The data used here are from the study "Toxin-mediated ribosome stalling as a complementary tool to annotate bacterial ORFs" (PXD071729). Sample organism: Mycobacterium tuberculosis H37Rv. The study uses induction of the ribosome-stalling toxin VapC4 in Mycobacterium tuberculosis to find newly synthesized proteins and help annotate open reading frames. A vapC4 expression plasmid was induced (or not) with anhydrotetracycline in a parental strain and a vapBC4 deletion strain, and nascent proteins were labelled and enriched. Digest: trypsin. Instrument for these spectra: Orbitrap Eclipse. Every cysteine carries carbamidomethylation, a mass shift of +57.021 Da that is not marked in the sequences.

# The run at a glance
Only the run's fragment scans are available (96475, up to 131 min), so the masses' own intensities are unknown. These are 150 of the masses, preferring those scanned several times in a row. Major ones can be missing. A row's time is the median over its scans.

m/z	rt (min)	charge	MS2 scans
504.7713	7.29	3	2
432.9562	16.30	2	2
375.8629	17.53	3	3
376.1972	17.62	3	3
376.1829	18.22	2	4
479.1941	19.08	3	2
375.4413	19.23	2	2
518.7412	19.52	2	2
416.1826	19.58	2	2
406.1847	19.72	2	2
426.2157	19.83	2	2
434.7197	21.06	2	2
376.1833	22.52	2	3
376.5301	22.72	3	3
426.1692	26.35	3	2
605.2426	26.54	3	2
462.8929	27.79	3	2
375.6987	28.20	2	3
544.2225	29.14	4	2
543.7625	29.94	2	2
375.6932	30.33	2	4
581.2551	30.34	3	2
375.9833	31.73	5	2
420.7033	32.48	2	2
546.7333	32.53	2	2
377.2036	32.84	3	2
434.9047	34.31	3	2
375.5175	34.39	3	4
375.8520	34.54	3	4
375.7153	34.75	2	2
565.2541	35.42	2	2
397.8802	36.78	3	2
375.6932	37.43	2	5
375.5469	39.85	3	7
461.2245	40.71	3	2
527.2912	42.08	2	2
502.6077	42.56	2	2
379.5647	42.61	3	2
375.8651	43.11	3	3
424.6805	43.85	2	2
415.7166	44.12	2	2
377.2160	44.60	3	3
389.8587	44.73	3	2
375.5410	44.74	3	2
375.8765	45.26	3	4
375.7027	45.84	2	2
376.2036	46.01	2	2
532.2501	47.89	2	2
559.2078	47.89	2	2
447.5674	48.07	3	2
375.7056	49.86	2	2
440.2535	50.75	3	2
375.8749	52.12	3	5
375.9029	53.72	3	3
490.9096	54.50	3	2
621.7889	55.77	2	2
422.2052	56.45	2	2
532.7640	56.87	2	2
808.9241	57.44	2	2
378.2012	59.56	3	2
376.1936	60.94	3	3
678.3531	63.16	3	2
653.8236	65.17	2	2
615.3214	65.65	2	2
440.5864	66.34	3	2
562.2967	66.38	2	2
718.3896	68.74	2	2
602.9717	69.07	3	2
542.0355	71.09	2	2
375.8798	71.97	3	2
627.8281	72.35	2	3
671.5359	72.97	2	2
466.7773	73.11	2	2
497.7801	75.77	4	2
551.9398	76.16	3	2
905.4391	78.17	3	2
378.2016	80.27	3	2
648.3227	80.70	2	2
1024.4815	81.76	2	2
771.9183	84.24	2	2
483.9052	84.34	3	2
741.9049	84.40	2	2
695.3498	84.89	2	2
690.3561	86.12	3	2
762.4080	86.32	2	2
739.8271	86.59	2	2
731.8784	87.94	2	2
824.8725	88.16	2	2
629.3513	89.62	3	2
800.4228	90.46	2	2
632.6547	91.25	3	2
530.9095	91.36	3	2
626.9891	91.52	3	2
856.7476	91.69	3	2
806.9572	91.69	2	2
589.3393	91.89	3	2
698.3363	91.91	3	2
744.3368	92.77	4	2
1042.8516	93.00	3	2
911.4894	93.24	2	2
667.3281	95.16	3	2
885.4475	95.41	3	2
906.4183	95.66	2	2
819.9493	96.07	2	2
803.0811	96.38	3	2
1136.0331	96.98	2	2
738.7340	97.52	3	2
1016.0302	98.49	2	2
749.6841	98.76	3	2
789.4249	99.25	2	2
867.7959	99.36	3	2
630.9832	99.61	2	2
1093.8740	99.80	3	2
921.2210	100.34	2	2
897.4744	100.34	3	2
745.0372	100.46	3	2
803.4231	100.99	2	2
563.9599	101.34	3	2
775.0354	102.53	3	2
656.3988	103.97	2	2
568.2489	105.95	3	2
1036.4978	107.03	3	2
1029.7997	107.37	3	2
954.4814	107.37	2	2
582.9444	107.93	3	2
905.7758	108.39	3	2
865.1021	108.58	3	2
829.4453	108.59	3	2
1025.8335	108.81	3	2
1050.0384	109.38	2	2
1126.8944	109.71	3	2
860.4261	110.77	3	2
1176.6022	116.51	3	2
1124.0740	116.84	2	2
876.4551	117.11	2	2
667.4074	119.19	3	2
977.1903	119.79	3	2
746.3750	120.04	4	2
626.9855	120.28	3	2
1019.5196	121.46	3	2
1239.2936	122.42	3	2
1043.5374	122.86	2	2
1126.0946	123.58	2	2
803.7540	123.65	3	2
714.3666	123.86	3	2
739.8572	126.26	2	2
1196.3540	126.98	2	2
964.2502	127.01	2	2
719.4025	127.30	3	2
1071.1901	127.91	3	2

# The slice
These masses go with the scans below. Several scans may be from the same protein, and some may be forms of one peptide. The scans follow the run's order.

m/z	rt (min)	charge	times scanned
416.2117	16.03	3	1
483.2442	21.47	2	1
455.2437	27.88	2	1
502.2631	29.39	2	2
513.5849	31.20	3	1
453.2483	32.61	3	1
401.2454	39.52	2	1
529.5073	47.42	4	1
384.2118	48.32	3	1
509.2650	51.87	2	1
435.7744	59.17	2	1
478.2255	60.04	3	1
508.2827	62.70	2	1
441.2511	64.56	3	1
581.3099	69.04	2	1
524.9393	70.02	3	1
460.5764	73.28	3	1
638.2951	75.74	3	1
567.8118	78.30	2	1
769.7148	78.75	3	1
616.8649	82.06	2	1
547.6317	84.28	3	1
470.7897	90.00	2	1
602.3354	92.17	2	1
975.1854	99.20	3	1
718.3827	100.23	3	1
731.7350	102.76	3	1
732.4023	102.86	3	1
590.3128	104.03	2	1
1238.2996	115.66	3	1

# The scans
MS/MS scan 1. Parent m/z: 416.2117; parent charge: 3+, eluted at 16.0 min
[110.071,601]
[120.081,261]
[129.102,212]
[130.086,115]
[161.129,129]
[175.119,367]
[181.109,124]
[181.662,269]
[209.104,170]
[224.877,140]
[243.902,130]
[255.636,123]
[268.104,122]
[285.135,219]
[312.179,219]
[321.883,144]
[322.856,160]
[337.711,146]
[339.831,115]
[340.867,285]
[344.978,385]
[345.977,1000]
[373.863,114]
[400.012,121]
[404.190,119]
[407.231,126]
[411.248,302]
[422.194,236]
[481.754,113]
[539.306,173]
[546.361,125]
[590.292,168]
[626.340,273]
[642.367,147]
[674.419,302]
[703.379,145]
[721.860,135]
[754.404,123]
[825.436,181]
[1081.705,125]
Fragment ions: 175.12: y1; 312.18: y2; 411.25: y3; 539.31: y4; 626.34: y5; 754.40: y6; 825.44: y7; 481.75: y8 2+; 285.14: b2; 422.19: b3; 404.19: b3-H2O; 110.07: immonium H; 120.08: immonium F
Peptide call: FHHAQSQVHR (confidence 99%)

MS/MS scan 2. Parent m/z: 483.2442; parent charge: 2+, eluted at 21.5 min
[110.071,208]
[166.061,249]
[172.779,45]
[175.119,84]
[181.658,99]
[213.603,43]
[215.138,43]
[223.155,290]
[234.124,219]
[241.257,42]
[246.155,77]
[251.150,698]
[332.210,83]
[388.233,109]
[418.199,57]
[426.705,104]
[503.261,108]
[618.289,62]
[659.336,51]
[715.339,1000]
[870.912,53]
Fragment ions: 175.12: y1; 246.16: y2; 388.23: y4; 503.26: y5; 618.29: y6; 715.34: y7; 426.71: y8 2+; 251.15: b2; 223.16: a2; 110.07: immonium H
Peptide call: IHPDDAAAR (confidence 99%)

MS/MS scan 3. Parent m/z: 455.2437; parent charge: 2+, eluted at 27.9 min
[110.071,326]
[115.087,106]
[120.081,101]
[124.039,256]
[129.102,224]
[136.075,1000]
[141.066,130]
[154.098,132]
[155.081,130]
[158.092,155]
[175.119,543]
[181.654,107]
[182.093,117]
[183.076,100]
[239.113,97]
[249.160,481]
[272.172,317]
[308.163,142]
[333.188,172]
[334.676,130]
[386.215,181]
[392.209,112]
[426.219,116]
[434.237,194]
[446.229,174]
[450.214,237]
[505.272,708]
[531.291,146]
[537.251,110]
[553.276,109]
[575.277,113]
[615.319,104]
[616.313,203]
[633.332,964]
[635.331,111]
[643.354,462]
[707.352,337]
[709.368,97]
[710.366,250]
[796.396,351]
Fragment ions: 175.12: y1; 333.19: y3; 434.24: y4; 505.27: y5; 633.33: y6; 796.40: y7; 158.09: y1-NH3; 615.32: y6-H2O; 308.16: y6-H2O 2+; 249.16: a2; 136.08: immonium Y
Peptide call: LYQATSAR (confidence 99%)

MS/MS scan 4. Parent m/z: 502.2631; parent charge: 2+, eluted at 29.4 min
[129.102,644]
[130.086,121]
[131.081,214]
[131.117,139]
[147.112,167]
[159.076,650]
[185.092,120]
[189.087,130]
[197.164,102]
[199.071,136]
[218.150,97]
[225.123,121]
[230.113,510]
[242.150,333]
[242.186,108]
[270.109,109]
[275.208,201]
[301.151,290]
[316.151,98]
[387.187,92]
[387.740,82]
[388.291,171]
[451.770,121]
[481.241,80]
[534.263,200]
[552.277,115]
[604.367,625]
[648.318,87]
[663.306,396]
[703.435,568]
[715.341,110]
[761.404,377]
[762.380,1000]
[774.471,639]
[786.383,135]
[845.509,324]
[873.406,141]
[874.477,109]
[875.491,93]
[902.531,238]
Fragment ions: 534.26: y6; 663.31: y7; 762.38: y8; 242.15: b2; 873.41: y9-NH3; 225.12: b2-NH3; 316.15: int. VES
Peptide call: LQVESTGGGR (confidence 90%)
Looks chimeric with: TGAAVTDIKK, charge 2, m/z 502.29; its peaks: 147.11: y1; 159.08: b2; 230.11: b3; 275.21: y2; 301.15: b4; 388.29: y3; 604.37: y5; 703.44: y6; 774.47: y7; 845.51: y8; 902.53: y9

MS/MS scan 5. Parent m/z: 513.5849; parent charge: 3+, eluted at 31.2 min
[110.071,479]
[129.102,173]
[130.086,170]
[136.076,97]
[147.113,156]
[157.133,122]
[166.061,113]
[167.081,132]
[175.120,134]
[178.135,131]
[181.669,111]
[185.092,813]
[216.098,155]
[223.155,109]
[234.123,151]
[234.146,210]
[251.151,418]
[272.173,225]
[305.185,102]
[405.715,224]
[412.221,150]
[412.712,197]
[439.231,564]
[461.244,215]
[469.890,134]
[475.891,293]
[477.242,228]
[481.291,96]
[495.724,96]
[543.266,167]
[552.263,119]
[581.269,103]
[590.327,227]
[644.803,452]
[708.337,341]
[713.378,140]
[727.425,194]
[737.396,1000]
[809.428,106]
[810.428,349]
Fragment ions: 147.11: y1; 234.15: y2; 305.19: y3; 708.34: y8; 644.80: y13 2+; 475.89: y14 3+; 251.15: b2; 552.26: b11 2+; 129.10: y1-H2O; 130.09: y1-NH3; 543.27: b11-H2O 2+; 223.16: a2; 216.10: int. GAS; 110.07: immonium H
Peptide call: LHSQLDHGGASMASK (confidence 90%)

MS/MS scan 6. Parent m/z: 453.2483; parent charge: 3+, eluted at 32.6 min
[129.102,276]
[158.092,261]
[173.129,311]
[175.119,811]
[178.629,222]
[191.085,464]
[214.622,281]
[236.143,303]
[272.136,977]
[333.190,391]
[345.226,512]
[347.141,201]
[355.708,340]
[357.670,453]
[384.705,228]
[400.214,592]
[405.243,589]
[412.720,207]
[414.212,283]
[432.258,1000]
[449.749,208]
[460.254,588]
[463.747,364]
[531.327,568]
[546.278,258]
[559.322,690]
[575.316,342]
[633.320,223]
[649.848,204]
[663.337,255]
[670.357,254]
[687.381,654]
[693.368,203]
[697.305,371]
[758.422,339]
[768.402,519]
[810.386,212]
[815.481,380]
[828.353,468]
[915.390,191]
Fragment ions: 175.12: y1; 333.19: y3; 432.26: y4; 531.33: y5; 815.48: y8; 214.62: b3 2+; 272.14: b4 2+; 357.67: b6 2+; 414.21: b7 2+; 463.75: b8 2+; 158.09: y1-NH3; 697.31: b6-NH3; 810.39: b7-NH3
Peptide call: RRDDGNLVVTGR (confidence 99%)

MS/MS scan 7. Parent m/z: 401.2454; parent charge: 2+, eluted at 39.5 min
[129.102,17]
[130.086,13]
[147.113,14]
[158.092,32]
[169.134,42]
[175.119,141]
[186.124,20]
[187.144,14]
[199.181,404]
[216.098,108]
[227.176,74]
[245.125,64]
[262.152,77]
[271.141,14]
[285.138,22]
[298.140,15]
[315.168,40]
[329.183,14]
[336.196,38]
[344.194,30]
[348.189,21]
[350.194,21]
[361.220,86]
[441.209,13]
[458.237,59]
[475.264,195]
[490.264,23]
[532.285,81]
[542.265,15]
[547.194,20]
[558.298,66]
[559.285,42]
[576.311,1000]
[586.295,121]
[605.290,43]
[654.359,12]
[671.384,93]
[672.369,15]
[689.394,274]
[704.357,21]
Fragment ions: 147.11: y1; 348.19: y4; 227.18: b2; 129.10: y1-H2O; 130.09: y1-NH3; 558.30: y6-NH3; 671.38: y7-NH3; 336.20: y7-NH3 2+; 199.18: a2
Peptide call: LLQVGGSK (confidence 90%)
Looks chimeric with: LLTNVSR, charge 2, m/z 401.74; its peaks: 175.12: y1; 262.15: y2; 361.22: y3; 475.26: y4; 576.31: y5; 689.39: y6

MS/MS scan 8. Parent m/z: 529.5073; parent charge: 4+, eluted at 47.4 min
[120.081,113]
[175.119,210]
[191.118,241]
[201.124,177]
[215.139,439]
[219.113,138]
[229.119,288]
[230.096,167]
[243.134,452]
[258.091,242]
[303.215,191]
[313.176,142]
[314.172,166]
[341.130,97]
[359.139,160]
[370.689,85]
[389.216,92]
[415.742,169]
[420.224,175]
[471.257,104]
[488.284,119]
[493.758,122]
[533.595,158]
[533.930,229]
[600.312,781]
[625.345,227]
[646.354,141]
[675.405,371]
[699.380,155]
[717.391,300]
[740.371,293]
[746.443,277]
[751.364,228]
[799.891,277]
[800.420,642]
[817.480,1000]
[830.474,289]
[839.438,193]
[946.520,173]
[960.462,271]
Fragment ions: 175.12: y1; 751.36: y14 2+; 799.89: y15 2+; 533.60: y15 3+; 960.46: y8-NH3; 533.93: y15 3+ 13C
Peptide call: NTAVMPGGTTAHPDRDYVGR (confidence 60%)
Looks chimeric with: AFVDHVVDR, charge 2, m/z 529.28; its peaks: 219.11: b2; 389.22: y3; 488.28: y4; 625.35: y5; 740.37: y6; 839.44: y7

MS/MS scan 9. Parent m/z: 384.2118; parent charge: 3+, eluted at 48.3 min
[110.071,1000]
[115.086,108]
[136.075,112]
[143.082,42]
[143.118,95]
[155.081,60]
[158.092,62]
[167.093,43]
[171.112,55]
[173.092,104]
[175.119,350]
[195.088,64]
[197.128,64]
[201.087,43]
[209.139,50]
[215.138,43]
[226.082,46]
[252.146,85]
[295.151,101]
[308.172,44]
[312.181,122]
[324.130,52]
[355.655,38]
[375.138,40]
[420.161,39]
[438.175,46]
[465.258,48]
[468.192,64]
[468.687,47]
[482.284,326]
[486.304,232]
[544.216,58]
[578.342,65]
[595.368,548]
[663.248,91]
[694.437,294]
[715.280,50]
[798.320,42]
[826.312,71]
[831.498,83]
Fragment ions: 175.12: y1; 486.30: y4; 312.18: y5 2+; 158.09: y1-NH3; 215.14: a2; 324.13: int. ADH; 110.07: immonium H
Peptide call: ELVADHPTLR (confidence 90%)
Looks chimeric with: VAAENGHENYHVLGLHR, charge 5, m/z 384.00; its peaks: 171.11: b2; 482.28: y4; 595.37: y5; 694.44: y6; 831.50: y7

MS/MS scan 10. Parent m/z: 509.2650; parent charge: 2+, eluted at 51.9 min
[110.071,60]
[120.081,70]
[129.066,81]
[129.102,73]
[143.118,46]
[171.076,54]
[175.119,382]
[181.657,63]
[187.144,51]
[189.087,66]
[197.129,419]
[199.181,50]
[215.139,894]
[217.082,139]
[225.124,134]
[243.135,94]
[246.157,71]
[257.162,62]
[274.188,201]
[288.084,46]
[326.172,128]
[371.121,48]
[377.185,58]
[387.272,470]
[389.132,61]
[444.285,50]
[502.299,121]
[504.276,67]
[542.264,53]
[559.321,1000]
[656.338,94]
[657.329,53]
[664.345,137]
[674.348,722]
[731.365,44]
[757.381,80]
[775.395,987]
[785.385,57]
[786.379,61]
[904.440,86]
Fragment ions: 175.12: y1; 274.19: y2; 387.27: y3; 502.30: y4; 559.32: y5; 674.35: y6; 775.40: y7; 243.14: b2; 257.16: y2-NH3; 656.34: y6-H2O; 757.38: y7-H2O; 225.12: b2-H2O; 326.17: b3-H2O; 215.14: a2; 189.09: int. TD-CO; 217.08: int. TD; 288.08: int. DGD; 389.13: int. TDGD
Peptide call: ELTDGDIVR (confidence 99%)

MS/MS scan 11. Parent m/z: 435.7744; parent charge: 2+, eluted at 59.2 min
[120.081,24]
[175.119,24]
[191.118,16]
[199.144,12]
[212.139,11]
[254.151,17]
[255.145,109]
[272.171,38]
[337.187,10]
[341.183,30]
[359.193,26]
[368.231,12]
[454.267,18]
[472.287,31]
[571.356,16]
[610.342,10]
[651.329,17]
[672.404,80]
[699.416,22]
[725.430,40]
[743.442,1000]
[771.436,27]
Fragment ions: 175.12: y1; 472.29: y4; 571.36: y5; 368.23: y3-NH3
Peptide call: LVSVSPLR (confidence 85%)

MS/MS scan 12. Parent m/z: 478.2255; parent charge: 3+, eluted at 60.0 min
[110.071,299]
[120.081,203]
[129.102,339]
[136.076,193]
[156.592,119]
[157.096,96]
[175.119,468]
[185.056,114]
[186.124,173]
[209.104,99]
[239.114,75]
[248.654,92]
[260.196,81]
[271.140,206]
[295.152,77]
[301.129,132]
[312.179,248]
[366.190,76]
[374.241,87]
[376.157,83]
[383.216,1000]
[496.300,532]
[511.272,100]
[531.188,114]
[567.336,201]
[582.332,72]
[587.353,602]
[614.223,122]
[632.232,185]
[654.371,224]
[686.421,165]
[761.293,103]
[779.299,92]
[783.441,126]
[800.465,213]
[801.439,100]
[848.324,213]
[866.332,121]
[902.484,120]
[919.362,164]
Fragment ions: 175.12: y1; 312.18: y2; 156.59: y2 2+; 383.22: y3; 496.30: y4; 248.65: y4 2+; 567.34: y5; 654.37: y6; 801.44: y7; 902.48: y8; 531.19: b4; 632.23: b5; 779.30: b6; 866.33: b7; 295.15: y2-NH3; 366.19: y3-NH3; 511.27: y9-H2O 2+; 614.22: b5-H2O; 761.29: b6-H2O; 848.32: b7-H2O; 919.36: b8-H2O; 209.10: int. AH; 239.11: int. HT; 301.13: int. YH; 110.07: immonium H; 120.08: immonium F; 136.08: immonium Y
Peptide call: DDYHTFSALAHR (confidence 99%)
Looks chimeric with: GVNVGGVNLK, charge 2, m/z 478.78; its peaks: 157.10: b2; 260.20: y2; 271.14: b3; 374.24: y3; 587.35: y6; 686.42: y7; 800.47: y8

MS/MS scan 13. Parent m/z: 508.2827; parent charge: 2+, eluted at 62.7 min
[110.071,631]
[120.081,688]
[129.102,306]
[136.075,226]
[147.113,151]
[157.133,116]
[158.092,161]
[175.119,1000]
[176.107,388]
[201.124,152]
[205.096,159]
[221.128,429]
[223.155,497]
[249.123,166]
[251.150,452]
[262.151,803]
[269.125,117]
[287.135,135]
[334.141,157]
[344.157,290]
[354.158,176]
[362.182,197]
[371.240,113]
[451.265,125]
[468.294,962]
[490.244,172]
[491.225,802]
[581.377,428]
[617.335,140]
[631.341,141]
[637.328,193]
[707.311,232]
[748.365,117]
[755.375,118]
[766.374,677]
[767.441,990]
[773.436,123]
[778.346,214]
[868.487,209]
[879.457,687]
Fragment ions: 175.12: y1; 371.24: y3; 468.29: y4; 581.38: y5; 767.44: y7; 868.49: y8; 249.12: b2; 158.09: y1-NH3; 451.27: y4-NH3; 221.13: a2; 120.08: immonium F
Peptide call: FTGELPPVR (confidence 99%)
Looks chimeric with: HLELFDSR, charge 2, m/z 508.76; its peaks: 251.15: b2; 262.15: y2; 637.33: y5; 755.38: b6; 766.37: y6; 879.46: y7

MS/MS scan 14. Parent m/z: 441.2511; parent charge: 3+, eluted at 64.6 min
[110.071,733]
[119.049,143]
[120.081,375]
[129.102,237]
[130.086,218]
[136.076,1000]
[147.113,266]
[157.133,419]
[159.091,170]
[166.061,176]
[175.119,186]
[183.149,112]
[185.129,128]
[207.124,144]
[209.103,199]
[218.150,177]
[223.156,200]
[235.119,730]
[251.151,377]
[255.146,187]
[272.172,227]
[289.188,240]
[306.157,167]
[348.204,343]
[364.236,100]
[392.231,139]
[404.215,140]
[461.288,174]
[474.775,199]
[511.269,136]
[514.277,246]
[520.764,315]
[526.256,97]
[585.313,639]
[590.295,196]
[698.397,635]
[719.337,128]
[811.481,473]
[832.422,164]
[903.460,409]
Fragment ions: 175.12: y1; 272.17: y2; 514.28: y4; 585.31: y5; 698.40: y6; 811.48: y7; 474.78: y8 2+; 511.27: b4; 255.15: y2-NH3; 223.16: int. LH-CO; 251.15: int. LH; 348.20: int. PLH; 364.24: int. LHL; 461.29: int. PLHL; 110.07: immonium H; 136.08: immonium Y
Peptide call: YPLHLIANQPR (confidence 99%)
Looks chimeric with: LAPHALEWDAAK, charge 3, m/z 441.24; its peaks: 147.11: y1; 185.13: b2; 218.15: y2; 289.19: y3; 404.22: y4; 590.30: y5; 719.34: y6; 832.42: y7; 903.46: y8

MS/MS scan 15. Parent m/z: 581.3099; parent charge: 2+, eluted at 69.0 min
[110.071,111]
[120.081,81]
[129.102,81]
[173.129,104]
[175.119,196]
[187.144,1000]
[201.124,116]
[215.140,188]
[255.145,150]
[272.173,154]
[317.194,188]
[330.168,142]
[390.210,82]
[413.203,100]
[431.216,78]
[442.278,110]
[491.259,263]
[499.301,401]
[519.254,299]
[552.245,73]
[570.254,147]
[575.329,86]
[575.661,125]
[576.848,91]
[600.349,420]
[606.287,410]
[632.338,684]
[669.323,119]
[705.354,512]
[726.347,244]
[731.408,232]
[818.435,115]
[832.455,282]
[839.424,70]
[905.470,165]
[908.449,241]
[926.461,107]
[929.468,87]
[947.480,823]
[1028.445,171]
Fragment ions: 175.12: y1; 317.19: y3; 519.25: y5; 632.34: y6; 731.41: y7; 832.46: y8; 947.48: y9; 215.14: b2; 330.17: b3; 431.22: b4; 929.47: y9-H2O; 413.20: b4-H2O; 187.14: a2; 173.13: int. TV-CO; 201.12: int. TV
Peptide call: TLDTVLSDAAR (confidence 99%)
Looks chimeric with: HTTTEVGLSIVDTSAGR, charge 3, m/z 581.97; its peaks: 390.21: y4; 491.26: y5; 570.25: b5; 606.29: y6; 669.32: b6; 705.35: y7; 726.35: b7; 818.44: y8; 839.42: b8; 905.47: y9; 926.46: b9

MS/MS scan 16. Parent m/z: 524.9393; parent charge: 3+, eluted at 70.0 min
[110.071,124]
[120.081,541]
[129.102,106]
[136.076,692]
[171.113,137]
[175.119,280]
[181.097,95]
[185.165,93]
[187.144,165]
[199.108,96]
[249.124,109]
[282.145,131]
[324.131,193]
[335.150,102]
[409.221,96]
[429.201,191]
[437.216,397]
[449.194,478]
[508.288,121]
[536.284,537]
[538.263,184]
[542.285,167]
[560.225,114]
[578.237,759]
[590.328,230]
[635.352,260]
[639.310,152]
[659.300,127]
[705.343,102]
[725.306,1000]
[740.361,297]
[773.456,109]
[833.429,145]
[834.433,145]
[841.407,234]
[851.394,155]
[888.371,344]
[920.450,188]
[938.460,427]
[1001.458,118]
Fragment ions: 175.12: y1; 538.26: y4; 639.31: y5; 740.36: y6; 841.41: y7; 938.46: y8; 324.13: b3; 437.22: b4; 536.28: b5; 635.35: b6; 920.45: y8-H2O; 409.22: a4; 508.29: a5; 110.07: immonium H; 120.08: immonium F
Peptide call: HADIVVPTTTSFER (confidence 99%)

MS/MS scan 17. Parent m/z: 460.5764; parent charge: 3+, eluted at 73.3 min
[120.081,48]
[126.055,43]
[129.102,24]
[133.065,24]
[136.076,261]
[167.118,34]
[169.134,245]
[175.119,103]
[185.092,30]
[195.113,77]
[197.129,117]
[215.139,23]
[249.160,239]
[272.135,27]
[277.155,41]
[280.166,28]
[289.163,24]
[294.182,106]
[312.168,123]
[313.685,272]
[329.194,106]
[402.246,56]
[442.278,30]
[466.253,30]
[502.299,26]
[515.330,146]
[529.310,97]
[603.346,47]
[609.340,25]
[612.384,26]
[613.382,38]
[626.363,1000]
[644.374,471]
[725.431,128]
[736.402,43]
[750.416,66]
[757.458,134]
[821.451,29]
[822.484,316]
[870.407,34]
Fragment ions: 175.12: y1; 466.25: y4; 870.41: y7
Peptide call: AGAIPVMCLPGHR via the M+1 peak (confidence 35%)

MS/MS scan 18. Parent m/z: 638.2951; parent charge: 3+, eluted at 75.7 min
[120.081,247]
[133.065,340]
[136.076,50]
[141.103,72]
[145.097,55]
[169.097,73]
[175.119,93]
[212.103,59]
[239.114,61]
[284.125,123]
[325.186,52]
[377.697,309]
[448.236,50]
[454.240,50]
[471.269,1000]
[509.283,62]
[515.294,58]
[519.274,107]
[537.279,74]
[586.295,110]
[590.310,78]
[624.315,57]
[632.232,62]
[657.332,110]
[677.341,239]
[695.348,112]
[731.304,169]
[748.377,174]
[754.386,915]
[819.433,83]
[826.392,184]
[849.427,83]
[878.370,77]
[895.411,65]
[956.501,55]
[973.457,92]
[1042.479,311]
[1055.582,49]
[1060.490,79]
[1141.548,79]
Fragment ions: 175.12: y1; 448.24: y3; 519.27: y4; 590.31: y5; 677.34: y6; 748.38: y7; 849.43: y8; 239.11: b2; 632.23: b5; 731.30: b6; 878.37: b7; 120.08: immonium F; 136.08: immonium Y
Peptide call: THDDYVFNATASAALCR via the M+1 peak (confidence 99%)

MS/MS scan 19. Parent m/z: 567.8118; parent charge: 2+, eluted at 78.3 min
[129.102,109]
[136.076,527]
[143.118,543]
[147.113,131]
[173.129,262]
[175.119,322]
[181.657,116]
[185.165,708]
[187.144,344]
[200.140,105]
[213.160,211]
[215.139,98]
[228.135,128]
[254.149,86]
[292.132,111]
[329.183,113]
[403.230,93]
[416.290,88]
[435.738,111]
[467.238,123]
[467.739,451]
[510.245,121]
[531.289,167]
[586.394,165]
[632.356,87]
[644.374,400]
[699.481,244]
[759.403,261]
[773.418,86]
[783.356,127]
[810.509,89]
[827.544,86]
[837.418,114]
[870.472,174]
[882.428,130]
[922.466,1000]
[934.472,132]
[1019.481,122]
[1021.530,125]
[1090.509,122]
Fragment ions: 175.12: y1; 403.23: y3; 531.29: y4; 644.37: y5; 759.40: y6; 922.47: y7; 1021.53: y8; 213.16: b2; 185.17: a2; 136.08: immonium Y
Peptide call: LVYDLQLDR (confidence 99%)

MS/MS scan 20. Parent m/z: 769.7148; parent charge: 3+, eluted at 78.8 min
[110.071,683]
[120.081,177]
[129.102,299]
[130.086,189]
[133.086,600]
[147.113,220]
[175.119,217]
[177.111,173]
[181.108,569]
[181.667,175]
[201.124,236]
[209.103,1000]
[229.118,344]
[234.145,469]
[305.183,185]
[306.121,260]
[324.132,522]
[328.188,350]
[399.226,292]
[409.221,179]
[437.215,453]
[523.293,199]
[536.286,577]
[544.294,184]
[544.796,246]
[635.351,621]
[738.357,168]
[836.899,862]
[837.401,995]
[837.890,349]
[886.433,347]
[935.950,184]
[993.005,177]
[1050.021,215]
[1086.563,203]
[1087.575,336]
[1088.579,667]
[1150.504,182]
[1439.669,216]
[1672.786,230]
Compared with scan 16, this peptide measures about 734.33 Da heavier. The peaks in common include scan 16's b3, b4, b5 and b6. Moved by the same mass: that scan's y8 to 1672.79 (y15 here).
Fragment ions: 147.11: y1; 234.15: y2; 305.18: y3; 523.29: y5; 1672.79: y15; 836.90: y15 2+; 886.43: y16 2+; 1050.02: y19 2+; 209.10: b2; 324.13: b3; 437.22: b4; 536.29: b5; 635.35: b6; 129.10: y1-H2O; 130.09: y1-NH3; 306.12: b3-H2O; 181.11: a2; 409.22: a4; 201.12: int. DI-CO; 229.12: int. DI; 328.19: int. DIV; 399.23: int. ADIV; 110.07: immonium H; 120.08: immonium F; 837.40: y15 2+ 13C
Peptide call: HADIVVPTTTSFERDDFAASK (confidence 90%)

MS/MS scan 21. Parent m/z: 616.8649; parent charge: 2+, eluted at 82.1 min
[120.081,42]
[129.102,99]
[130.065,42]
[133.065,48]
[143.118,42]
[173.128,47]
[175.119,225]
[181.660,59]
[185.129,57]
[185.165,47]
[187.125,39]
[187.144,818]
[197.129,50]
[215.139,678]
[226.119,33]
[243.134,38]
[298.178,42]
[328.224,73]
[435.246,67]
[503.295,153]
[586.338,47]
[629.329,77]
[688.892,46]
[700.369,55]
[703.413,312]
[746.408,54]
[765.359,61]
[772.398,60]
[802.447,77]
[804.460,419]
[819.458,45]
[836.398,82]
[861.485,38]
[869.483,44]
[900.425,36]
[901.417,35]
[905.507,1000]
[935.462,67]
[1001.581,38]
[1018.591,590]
Fragment ions: 175.12: y1; 503.30: y4; 703.41: y6; 804.46: y7; 905.51: y8; 1018.59: y9; 215.14: b2; 328.22: b3; 197.13: b2-H2O; 187.14: a2
Peptide call: TLITTSLSLQR (confidence 99%)

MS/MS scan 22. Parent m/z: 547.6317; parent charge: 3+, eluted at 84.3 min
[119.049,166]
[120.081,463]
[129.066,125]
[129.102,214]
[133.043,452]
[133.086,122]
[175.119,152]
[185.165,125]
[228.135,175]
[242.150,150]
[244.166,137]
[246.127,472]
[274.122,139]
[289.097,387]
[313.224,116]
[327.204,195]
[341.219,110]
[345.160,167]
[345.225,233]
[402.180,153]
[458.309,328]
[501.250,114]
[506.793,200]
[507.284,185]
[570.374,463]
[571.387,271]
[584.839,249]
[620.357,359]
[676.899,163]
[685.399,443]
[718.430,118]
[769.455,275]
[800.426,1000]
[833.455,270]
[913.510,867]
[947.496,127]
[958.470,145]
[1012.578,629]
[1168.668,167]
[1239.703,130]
Fragment ions: 244.17: y2; 570.37: y5; 685.40: y6; 800.43: y7; 913.51: y8; 1012.58: y9; 506.79: y9 2+; 1168.67: y11; 584.84: y11 2+; 1239.70: y12; 620.36: y12 2+; 676.90: y13 2+; 129.07: b2; 289.10: b3; 402.18: b4; 129.10: y1-H2O; 228.14: int. AGV; 242.15: int. LAG; 246.13: int. CL-CO; 274.12: int. CL; 327.20: int. AGVV; 341.22: int. LAGV; 345.16: int. ACL; 133.04: immonium C(cam)
Peptide call: GACLAGVVIDDGLRPK (confidence 99%)
Looks chimeric with: FNDM(+15.99)ILGLR, charge 2, m/z 547.79; its peaks: 175.12: y1; 345.23: y3; 458.31: y4; 718.43: y6; 833.46: y7; 947.50: y8

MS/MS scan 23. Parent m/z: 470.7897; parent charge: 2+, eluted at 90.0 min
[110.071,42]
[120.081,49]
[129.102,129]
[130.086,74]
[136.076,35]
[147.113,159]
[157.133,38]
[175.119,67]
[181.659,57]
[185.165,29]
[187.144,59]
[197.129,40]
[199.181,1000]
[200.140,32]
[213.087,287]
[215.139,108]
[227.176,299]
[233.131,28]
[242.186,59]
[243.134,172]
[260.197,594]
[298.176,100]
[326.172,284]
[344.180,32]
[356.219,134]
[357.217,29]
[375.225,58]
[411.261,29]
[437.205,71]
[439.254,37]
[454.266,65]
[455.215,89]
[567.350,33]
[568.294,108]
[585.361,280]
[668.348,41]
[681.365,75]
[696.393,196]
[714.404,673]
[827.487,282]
Fragment ions: 147.11: y1; 260.20: y2; 375.23: y3; 585.36: y5; 714.40: y6; 827.49: y7; 227.18: b2; 356.22: b3; 129.10: y1-H2O; 130.09: y1-NH3; 242.19: y2-H2O; 357.22: y3-H2O; 454.27: y4-H2O; 567.35: y5-H2O; 696.39: y6-H2O; 199.18: a2; 213.09: int. PD; 215.14: int. LE-CO; 243.13: int. LE; 326.17: int. LPD; 439.25: int. LPDI; 455.22: int. ELPD
Peptide call: LLELPDIK (confidence 99%)

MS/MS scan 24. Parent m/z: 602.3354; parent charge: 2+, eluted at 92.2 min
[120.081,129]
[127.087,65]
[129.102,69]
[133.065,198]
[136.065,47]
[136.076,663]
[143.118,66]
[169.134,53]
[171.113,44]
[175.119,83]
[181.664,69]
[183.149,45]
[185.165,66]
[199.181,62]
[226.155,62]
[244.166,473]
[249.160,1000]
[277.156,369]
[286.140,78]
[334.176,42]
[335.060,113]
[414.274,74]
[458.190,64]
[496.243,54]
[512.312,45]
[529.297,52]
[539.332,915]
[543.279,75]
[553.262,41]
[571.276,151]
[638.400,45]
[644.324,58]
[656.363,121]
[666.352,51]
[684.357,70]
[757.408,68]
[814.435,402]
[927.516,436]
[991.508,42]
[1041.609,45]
Fragment ions: 244.17: y2; 414.27: y4; 529.30: y5; 644.32: y6; 757.41: y7; 814.44: y8; 927.52: y9; 277.16: b2; 129.10: y1-H2O; 226.16: y2-H2O; 249.16: a2; 143.12: int. LG-CO; 171.11: int. LG; 286.14: int. GLD; 136.08: immonium Y
Peptide call: YLLGLDDGIPK (confidence 99%)

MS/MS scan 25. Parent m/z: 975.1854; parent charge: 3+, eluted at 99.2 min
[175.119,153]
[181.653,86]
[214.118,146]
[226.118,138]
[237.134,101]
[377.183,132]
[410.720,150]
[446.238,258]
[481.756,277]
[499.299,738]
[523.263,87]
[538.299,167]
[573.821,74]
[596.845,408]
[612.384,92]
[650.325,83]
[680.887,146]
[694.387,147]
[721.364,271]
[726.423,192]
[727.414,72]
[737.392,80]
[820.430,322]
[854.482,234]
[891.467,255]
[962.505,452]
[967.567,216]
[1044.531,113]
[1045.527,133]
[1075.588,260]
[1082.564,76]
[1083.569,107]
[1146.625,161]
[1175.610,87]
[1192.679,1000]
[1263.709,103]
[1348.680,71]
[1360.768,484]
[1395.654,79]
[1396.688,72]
Fragment ions: 175.12: y1; 499.30: y5; 612.38: y6; 726.42: y7; 854.48: y8; 967.57: y9; 1192.68: y11; 596.85: y11 2+; 1263.71: y12; 1360.77: y13; 680.89: y13 2+; 237.13: b2; 650.33: b7; 721.36: b8; 820.43: b9; 410.72: b9 2+; 891.47: b10; 446.24: b10 2+; 962.51: b11; 481.76: b11 2+; 1075.59: b12; 538.30: b12 2+; 1146.63: b13; 573.82: b13 2+; 1348.68: b15; 226.12: int. PQ; 694.39: int. PQLQNL
Peptide call: VHGGDIAAVAALASDTNPAPQLQNLPGAVR (confidence 99%)

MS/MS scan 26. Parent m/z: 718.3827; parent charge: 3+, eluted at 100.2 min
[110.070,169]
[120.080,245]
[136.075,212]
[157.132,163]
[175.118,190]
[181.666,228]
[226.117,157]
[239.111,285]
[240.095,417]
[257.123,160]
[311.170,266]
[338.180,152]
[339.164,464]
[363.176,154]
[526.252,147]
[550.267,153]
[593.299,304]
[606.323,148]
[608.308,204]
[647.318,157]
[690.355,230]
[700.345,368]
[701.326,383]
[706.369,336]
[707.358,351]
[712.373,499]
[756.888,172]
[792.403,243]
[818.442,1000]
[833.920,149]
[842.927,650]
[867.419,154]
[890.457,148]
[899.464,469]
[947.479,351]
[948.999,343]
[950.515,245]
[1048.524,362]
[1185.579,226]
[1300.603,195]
Fragment ions: 175.12: y1; 608.31: y6; 818.44: y8; 947.48: y9; 1048.52: y10; 1185.58: y11; 593.30: y11 2+; 1300.60: y12; 707.36: y13 2+; 756.89: y14 2+; 792.40: y15 2+; 842.93: y16 2+; 899.46: y17 2+; 949.00: y18 2+; 257.12: b2; 890.46: b16 2+; 833.92: y16-H2O 2+; 239.11: b2-H2O; 240.10: b2-NH3; 338.18: b3-H2O; 339.16: b3-NH3; 950.52: b9-H2O; 712.37: parent-H2O 3+; 110.07: immonium H; 120.08: immonium F
Peptide call: QQVLTAVLDHTEPLSFAAGR (confidence 99%)

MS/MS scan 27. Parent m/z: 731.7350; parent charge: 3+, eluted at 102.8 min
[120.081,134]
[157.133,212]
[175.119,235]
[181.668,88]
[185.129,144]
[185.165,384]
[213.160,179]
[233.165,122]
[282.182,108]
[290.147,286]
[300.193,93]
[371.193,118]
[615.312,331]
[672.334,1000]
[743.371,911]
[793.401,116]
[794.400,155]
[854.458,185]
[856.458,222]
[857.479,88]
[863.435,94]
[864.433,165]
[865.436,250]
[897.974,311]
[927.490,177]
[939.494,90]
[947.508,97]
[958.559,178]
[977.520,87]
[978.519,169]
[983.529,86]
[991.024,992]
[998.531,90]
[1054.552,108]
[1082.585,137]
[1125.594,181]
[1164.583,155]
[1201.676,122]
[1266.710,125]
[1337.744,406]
Fragment ions: 175.12: y1; 290.15: y2; 615.31: y5; 672.33: y6; 743.37: y7; 856.46: y8; 927.49: y9; 998.53: y10; 854.46: y16 2+; 897.97: y17 2+; 947.51: y18 2+; 991.02: y19 2+; 213.16: b2; 300.19: b3; 1082.59: b10; 1266.71: b12; 1337.74: b13; 282.18: b3-H2O; 185.17: a2; 157.13: int. IA-CO; 185.13: int. IA; 371.19: int. SVSP
Peptide call: LVSVSPLRDDIAAIAGPLDDR (confidence 99%)

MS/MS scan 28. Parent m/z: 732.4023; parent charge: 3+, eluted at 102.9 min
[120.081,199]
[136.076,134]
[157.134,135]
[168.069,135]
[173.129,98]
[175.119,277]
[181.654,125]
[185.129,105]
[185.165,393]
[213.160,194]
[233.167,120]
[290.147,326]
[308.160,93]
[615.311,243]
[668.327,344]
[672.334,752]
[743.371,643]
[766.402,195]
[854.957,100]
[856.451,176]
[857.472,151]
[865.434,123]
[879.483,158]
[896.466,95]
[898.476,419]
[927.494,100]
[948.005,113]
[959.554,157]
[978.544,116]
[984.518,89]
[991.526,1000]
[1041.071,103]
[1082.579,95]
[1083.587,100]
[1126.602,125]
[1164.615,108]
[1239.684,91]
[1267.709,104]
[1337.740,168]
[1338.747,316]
Fragment ions: 175.12: y1; 290.15: y2; 615.31: y5; 308.16: y5 2+; 672.33: y6; 743.37: y7; 856.45: y8; 927.49: y9; 213.16: b2; 1082.58: b10; 1337.74: b13; 185.17: a2; 157.13: int. IA-CO; 185.13: int. IA; 1083.59: b10 13C; 1338.75: b13 13C
Peptide call: LVSVSPLRDDIAAIAGPLDDR via the M+2 peak (confidence 90%)

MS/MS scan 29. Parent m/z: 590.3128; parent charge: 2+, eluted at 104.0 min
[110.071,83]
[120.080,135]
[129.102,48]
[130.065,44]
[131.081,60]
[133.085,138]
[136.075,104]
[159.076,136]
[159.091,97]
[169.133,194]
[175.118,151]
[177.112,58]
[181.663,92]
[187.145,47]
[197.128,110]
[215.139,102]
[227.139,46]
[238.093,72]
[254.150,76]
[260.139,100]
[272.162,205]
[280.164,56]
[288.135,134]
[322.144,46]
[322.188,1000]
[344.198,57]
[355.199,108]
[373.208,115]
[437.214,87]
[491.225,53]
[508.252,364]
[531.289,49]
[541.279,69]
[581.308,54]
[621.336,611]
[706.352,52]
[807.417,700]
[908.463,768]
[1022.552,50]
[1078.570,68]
Fragment ions: 175.12: y1; 322.19: y2; 437.21: y3; 508.25: y4; 621.34: y5; 807.42: y6; 908.46: y7; 1078.57: y9; 159.08: b2; 272.16: b3; 373.21: b4; 491.23: y4-NH3; 254.15: b3-H2O; 355.20: b4-H2O; 541.28: b5-H2O; 131.08: a2; 581.31: parent-H2O 2+; 187.15: int. LT-CO; 197.13: int. LT-H2O; 215.14: int. LT; 260.14: int. TW-CO; 288.14: int. TW; 120.08: immonium F; 159.09: immonium W
Peptide call: TGLTWLADFR (confidence 99%)

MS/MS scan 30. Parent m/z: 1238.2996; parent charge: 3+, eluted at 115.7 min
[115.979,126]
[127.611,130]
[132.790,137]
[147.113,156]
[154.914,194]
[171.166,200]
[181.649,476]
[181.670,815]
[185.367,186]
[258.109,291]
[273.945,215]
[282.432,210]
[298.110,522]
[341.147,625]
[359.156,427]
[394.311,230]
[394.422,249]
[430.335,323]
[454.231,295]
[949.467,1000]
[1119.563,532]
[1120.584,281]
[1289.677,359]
Fragment ions: 147.11: y1; 949.47: y8; 1119.56: y10; 1289.68: y12; 258.11: b3; 359.16: b4; 341.15: b4-H2O; 454.23: b5-H2O
Peptide call: AGETIAASDLEEQLLSHPAIFSAAAVGLPDQYLGEK via the M+1 peak (confidence 60%)

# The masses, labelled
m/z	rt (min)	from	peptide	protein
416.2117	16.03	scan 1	FHHAQSQVHR	bisC
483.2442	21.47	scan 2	IHPDDAAAR	bisC
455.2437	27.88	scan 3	LYQATSAR	Possible conserved membrane protein (P96258)
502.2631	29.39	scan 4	LQVESTGGGR	Probable conserved transmembrane protein rich in alanine and arginine and proline (O06278)
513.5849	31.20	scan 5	LHSQLDHGGASMASK	bisC
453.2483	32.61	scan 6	RRDDGNLVVTGR	mbtA
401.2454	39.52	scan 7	LLQVGGSK	mbtA
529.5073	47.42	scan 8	NTAVMPGGTTAHPDRDYVGR (uncertain)	bisC, if the peptide is right
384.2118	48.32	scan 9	ELVADHPTLR	mbtA
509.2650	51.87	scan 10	ELTDGDIVR	bisC
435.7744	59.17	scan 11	LVSVSPLR	bisC
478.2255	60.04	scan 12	DDYHTFSALAHR	bisC
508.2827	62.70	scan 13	FTGELPPVR	bisC
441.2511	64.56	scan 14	YPLHLIANQPR	bisC
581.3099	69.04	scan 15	TLDTVLSDAAR	mbtA
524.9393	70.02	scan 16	HADIVVPTTTSFER	bisC
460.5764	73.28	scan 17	AGAIPVMCLPGHR via the M+1 peak (only a guess)	mbtA, if the peptide is right
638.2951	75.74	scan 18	THDDYVFNATASAALCR via the M+1 peak	mbtA
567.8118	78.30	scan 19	LVYDLQLDR	Probable conserved transmembrane protein rich in alanine and arginine and proline (O06278)
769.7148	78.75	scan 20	HADIVVPTTTSFERDDFAASK	bisC
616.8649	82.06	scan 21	TLITTSLSLQR	bisC
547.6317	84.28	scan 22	GACLAGVVIDDGLRPK	bisC
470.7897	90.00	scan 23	LLELPDIK	bisC
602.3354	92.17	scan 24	YLLGLDDGIPK	bisC
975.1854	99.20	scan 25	VHGGDIAAVAALASDTNPAPQLQNLPGAVR	bisC
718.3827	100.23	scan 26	QQVLTAVLDHTEPLSFAAGR	Possible conserved membrane protein (P96258)
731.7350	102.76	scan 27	LVSVSPLRDDIAAIAGPLDDR	bisC
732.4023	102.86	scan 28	LVSVSPLRDDIAAIAGPLDDR via the M+2 peak	bisC
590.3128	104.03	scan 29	TGLTWLADFR	bisC
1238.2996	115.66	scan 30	AGETIAASDLEEQLLSHPAIFSAAAVGLPDQYLGEK via the M+1 peak (uncertain)	mbtA, if the peptide is right

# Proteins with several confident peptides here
- Scans 1, 2, 5, 10, 11, 12, 13, 14, 16, 20, 21, 22, 23, 24, 25, 27, 28 and 29: 17 peptides of Probable biotin sulfoxide reductase BisC (BDS reductase) (BSO reductase) (bisC, O06817). These scans cover residues 17-46, 117-126, 215-235, 281-291, 319-329, 411-418, 460-480, 500-511, 561-570, 621-631, 634-648, 657-674, 680-695 and 750-758 of its 766 residues. Scan 8 may belong here too.
- Scans 3 and 26: 2 peptides of Possible conserved membrane protein (Rv0412c, P96258). These scans cover residues 62-81 and 187-194 of its 439 residues.
- Scans 4 and 19: 2 peptides of Probable conserved transmembrane protein rich in alanine and arginine and proline (Rv3604c, O06278). These scans cover residues 82-90 and 382-391 of its 397 residues.
- Scans 6, 7, 9, 15 and 18: 5 peptides of Salicyl-AMP ligase / salicyl-S-ArCP synthetase (mbtA, P71716). These scans cover residues 41-51, 163-172, 226-242, 325-332 and 440-451 of its 565 residues. Scans 17 and 30 may belong here too.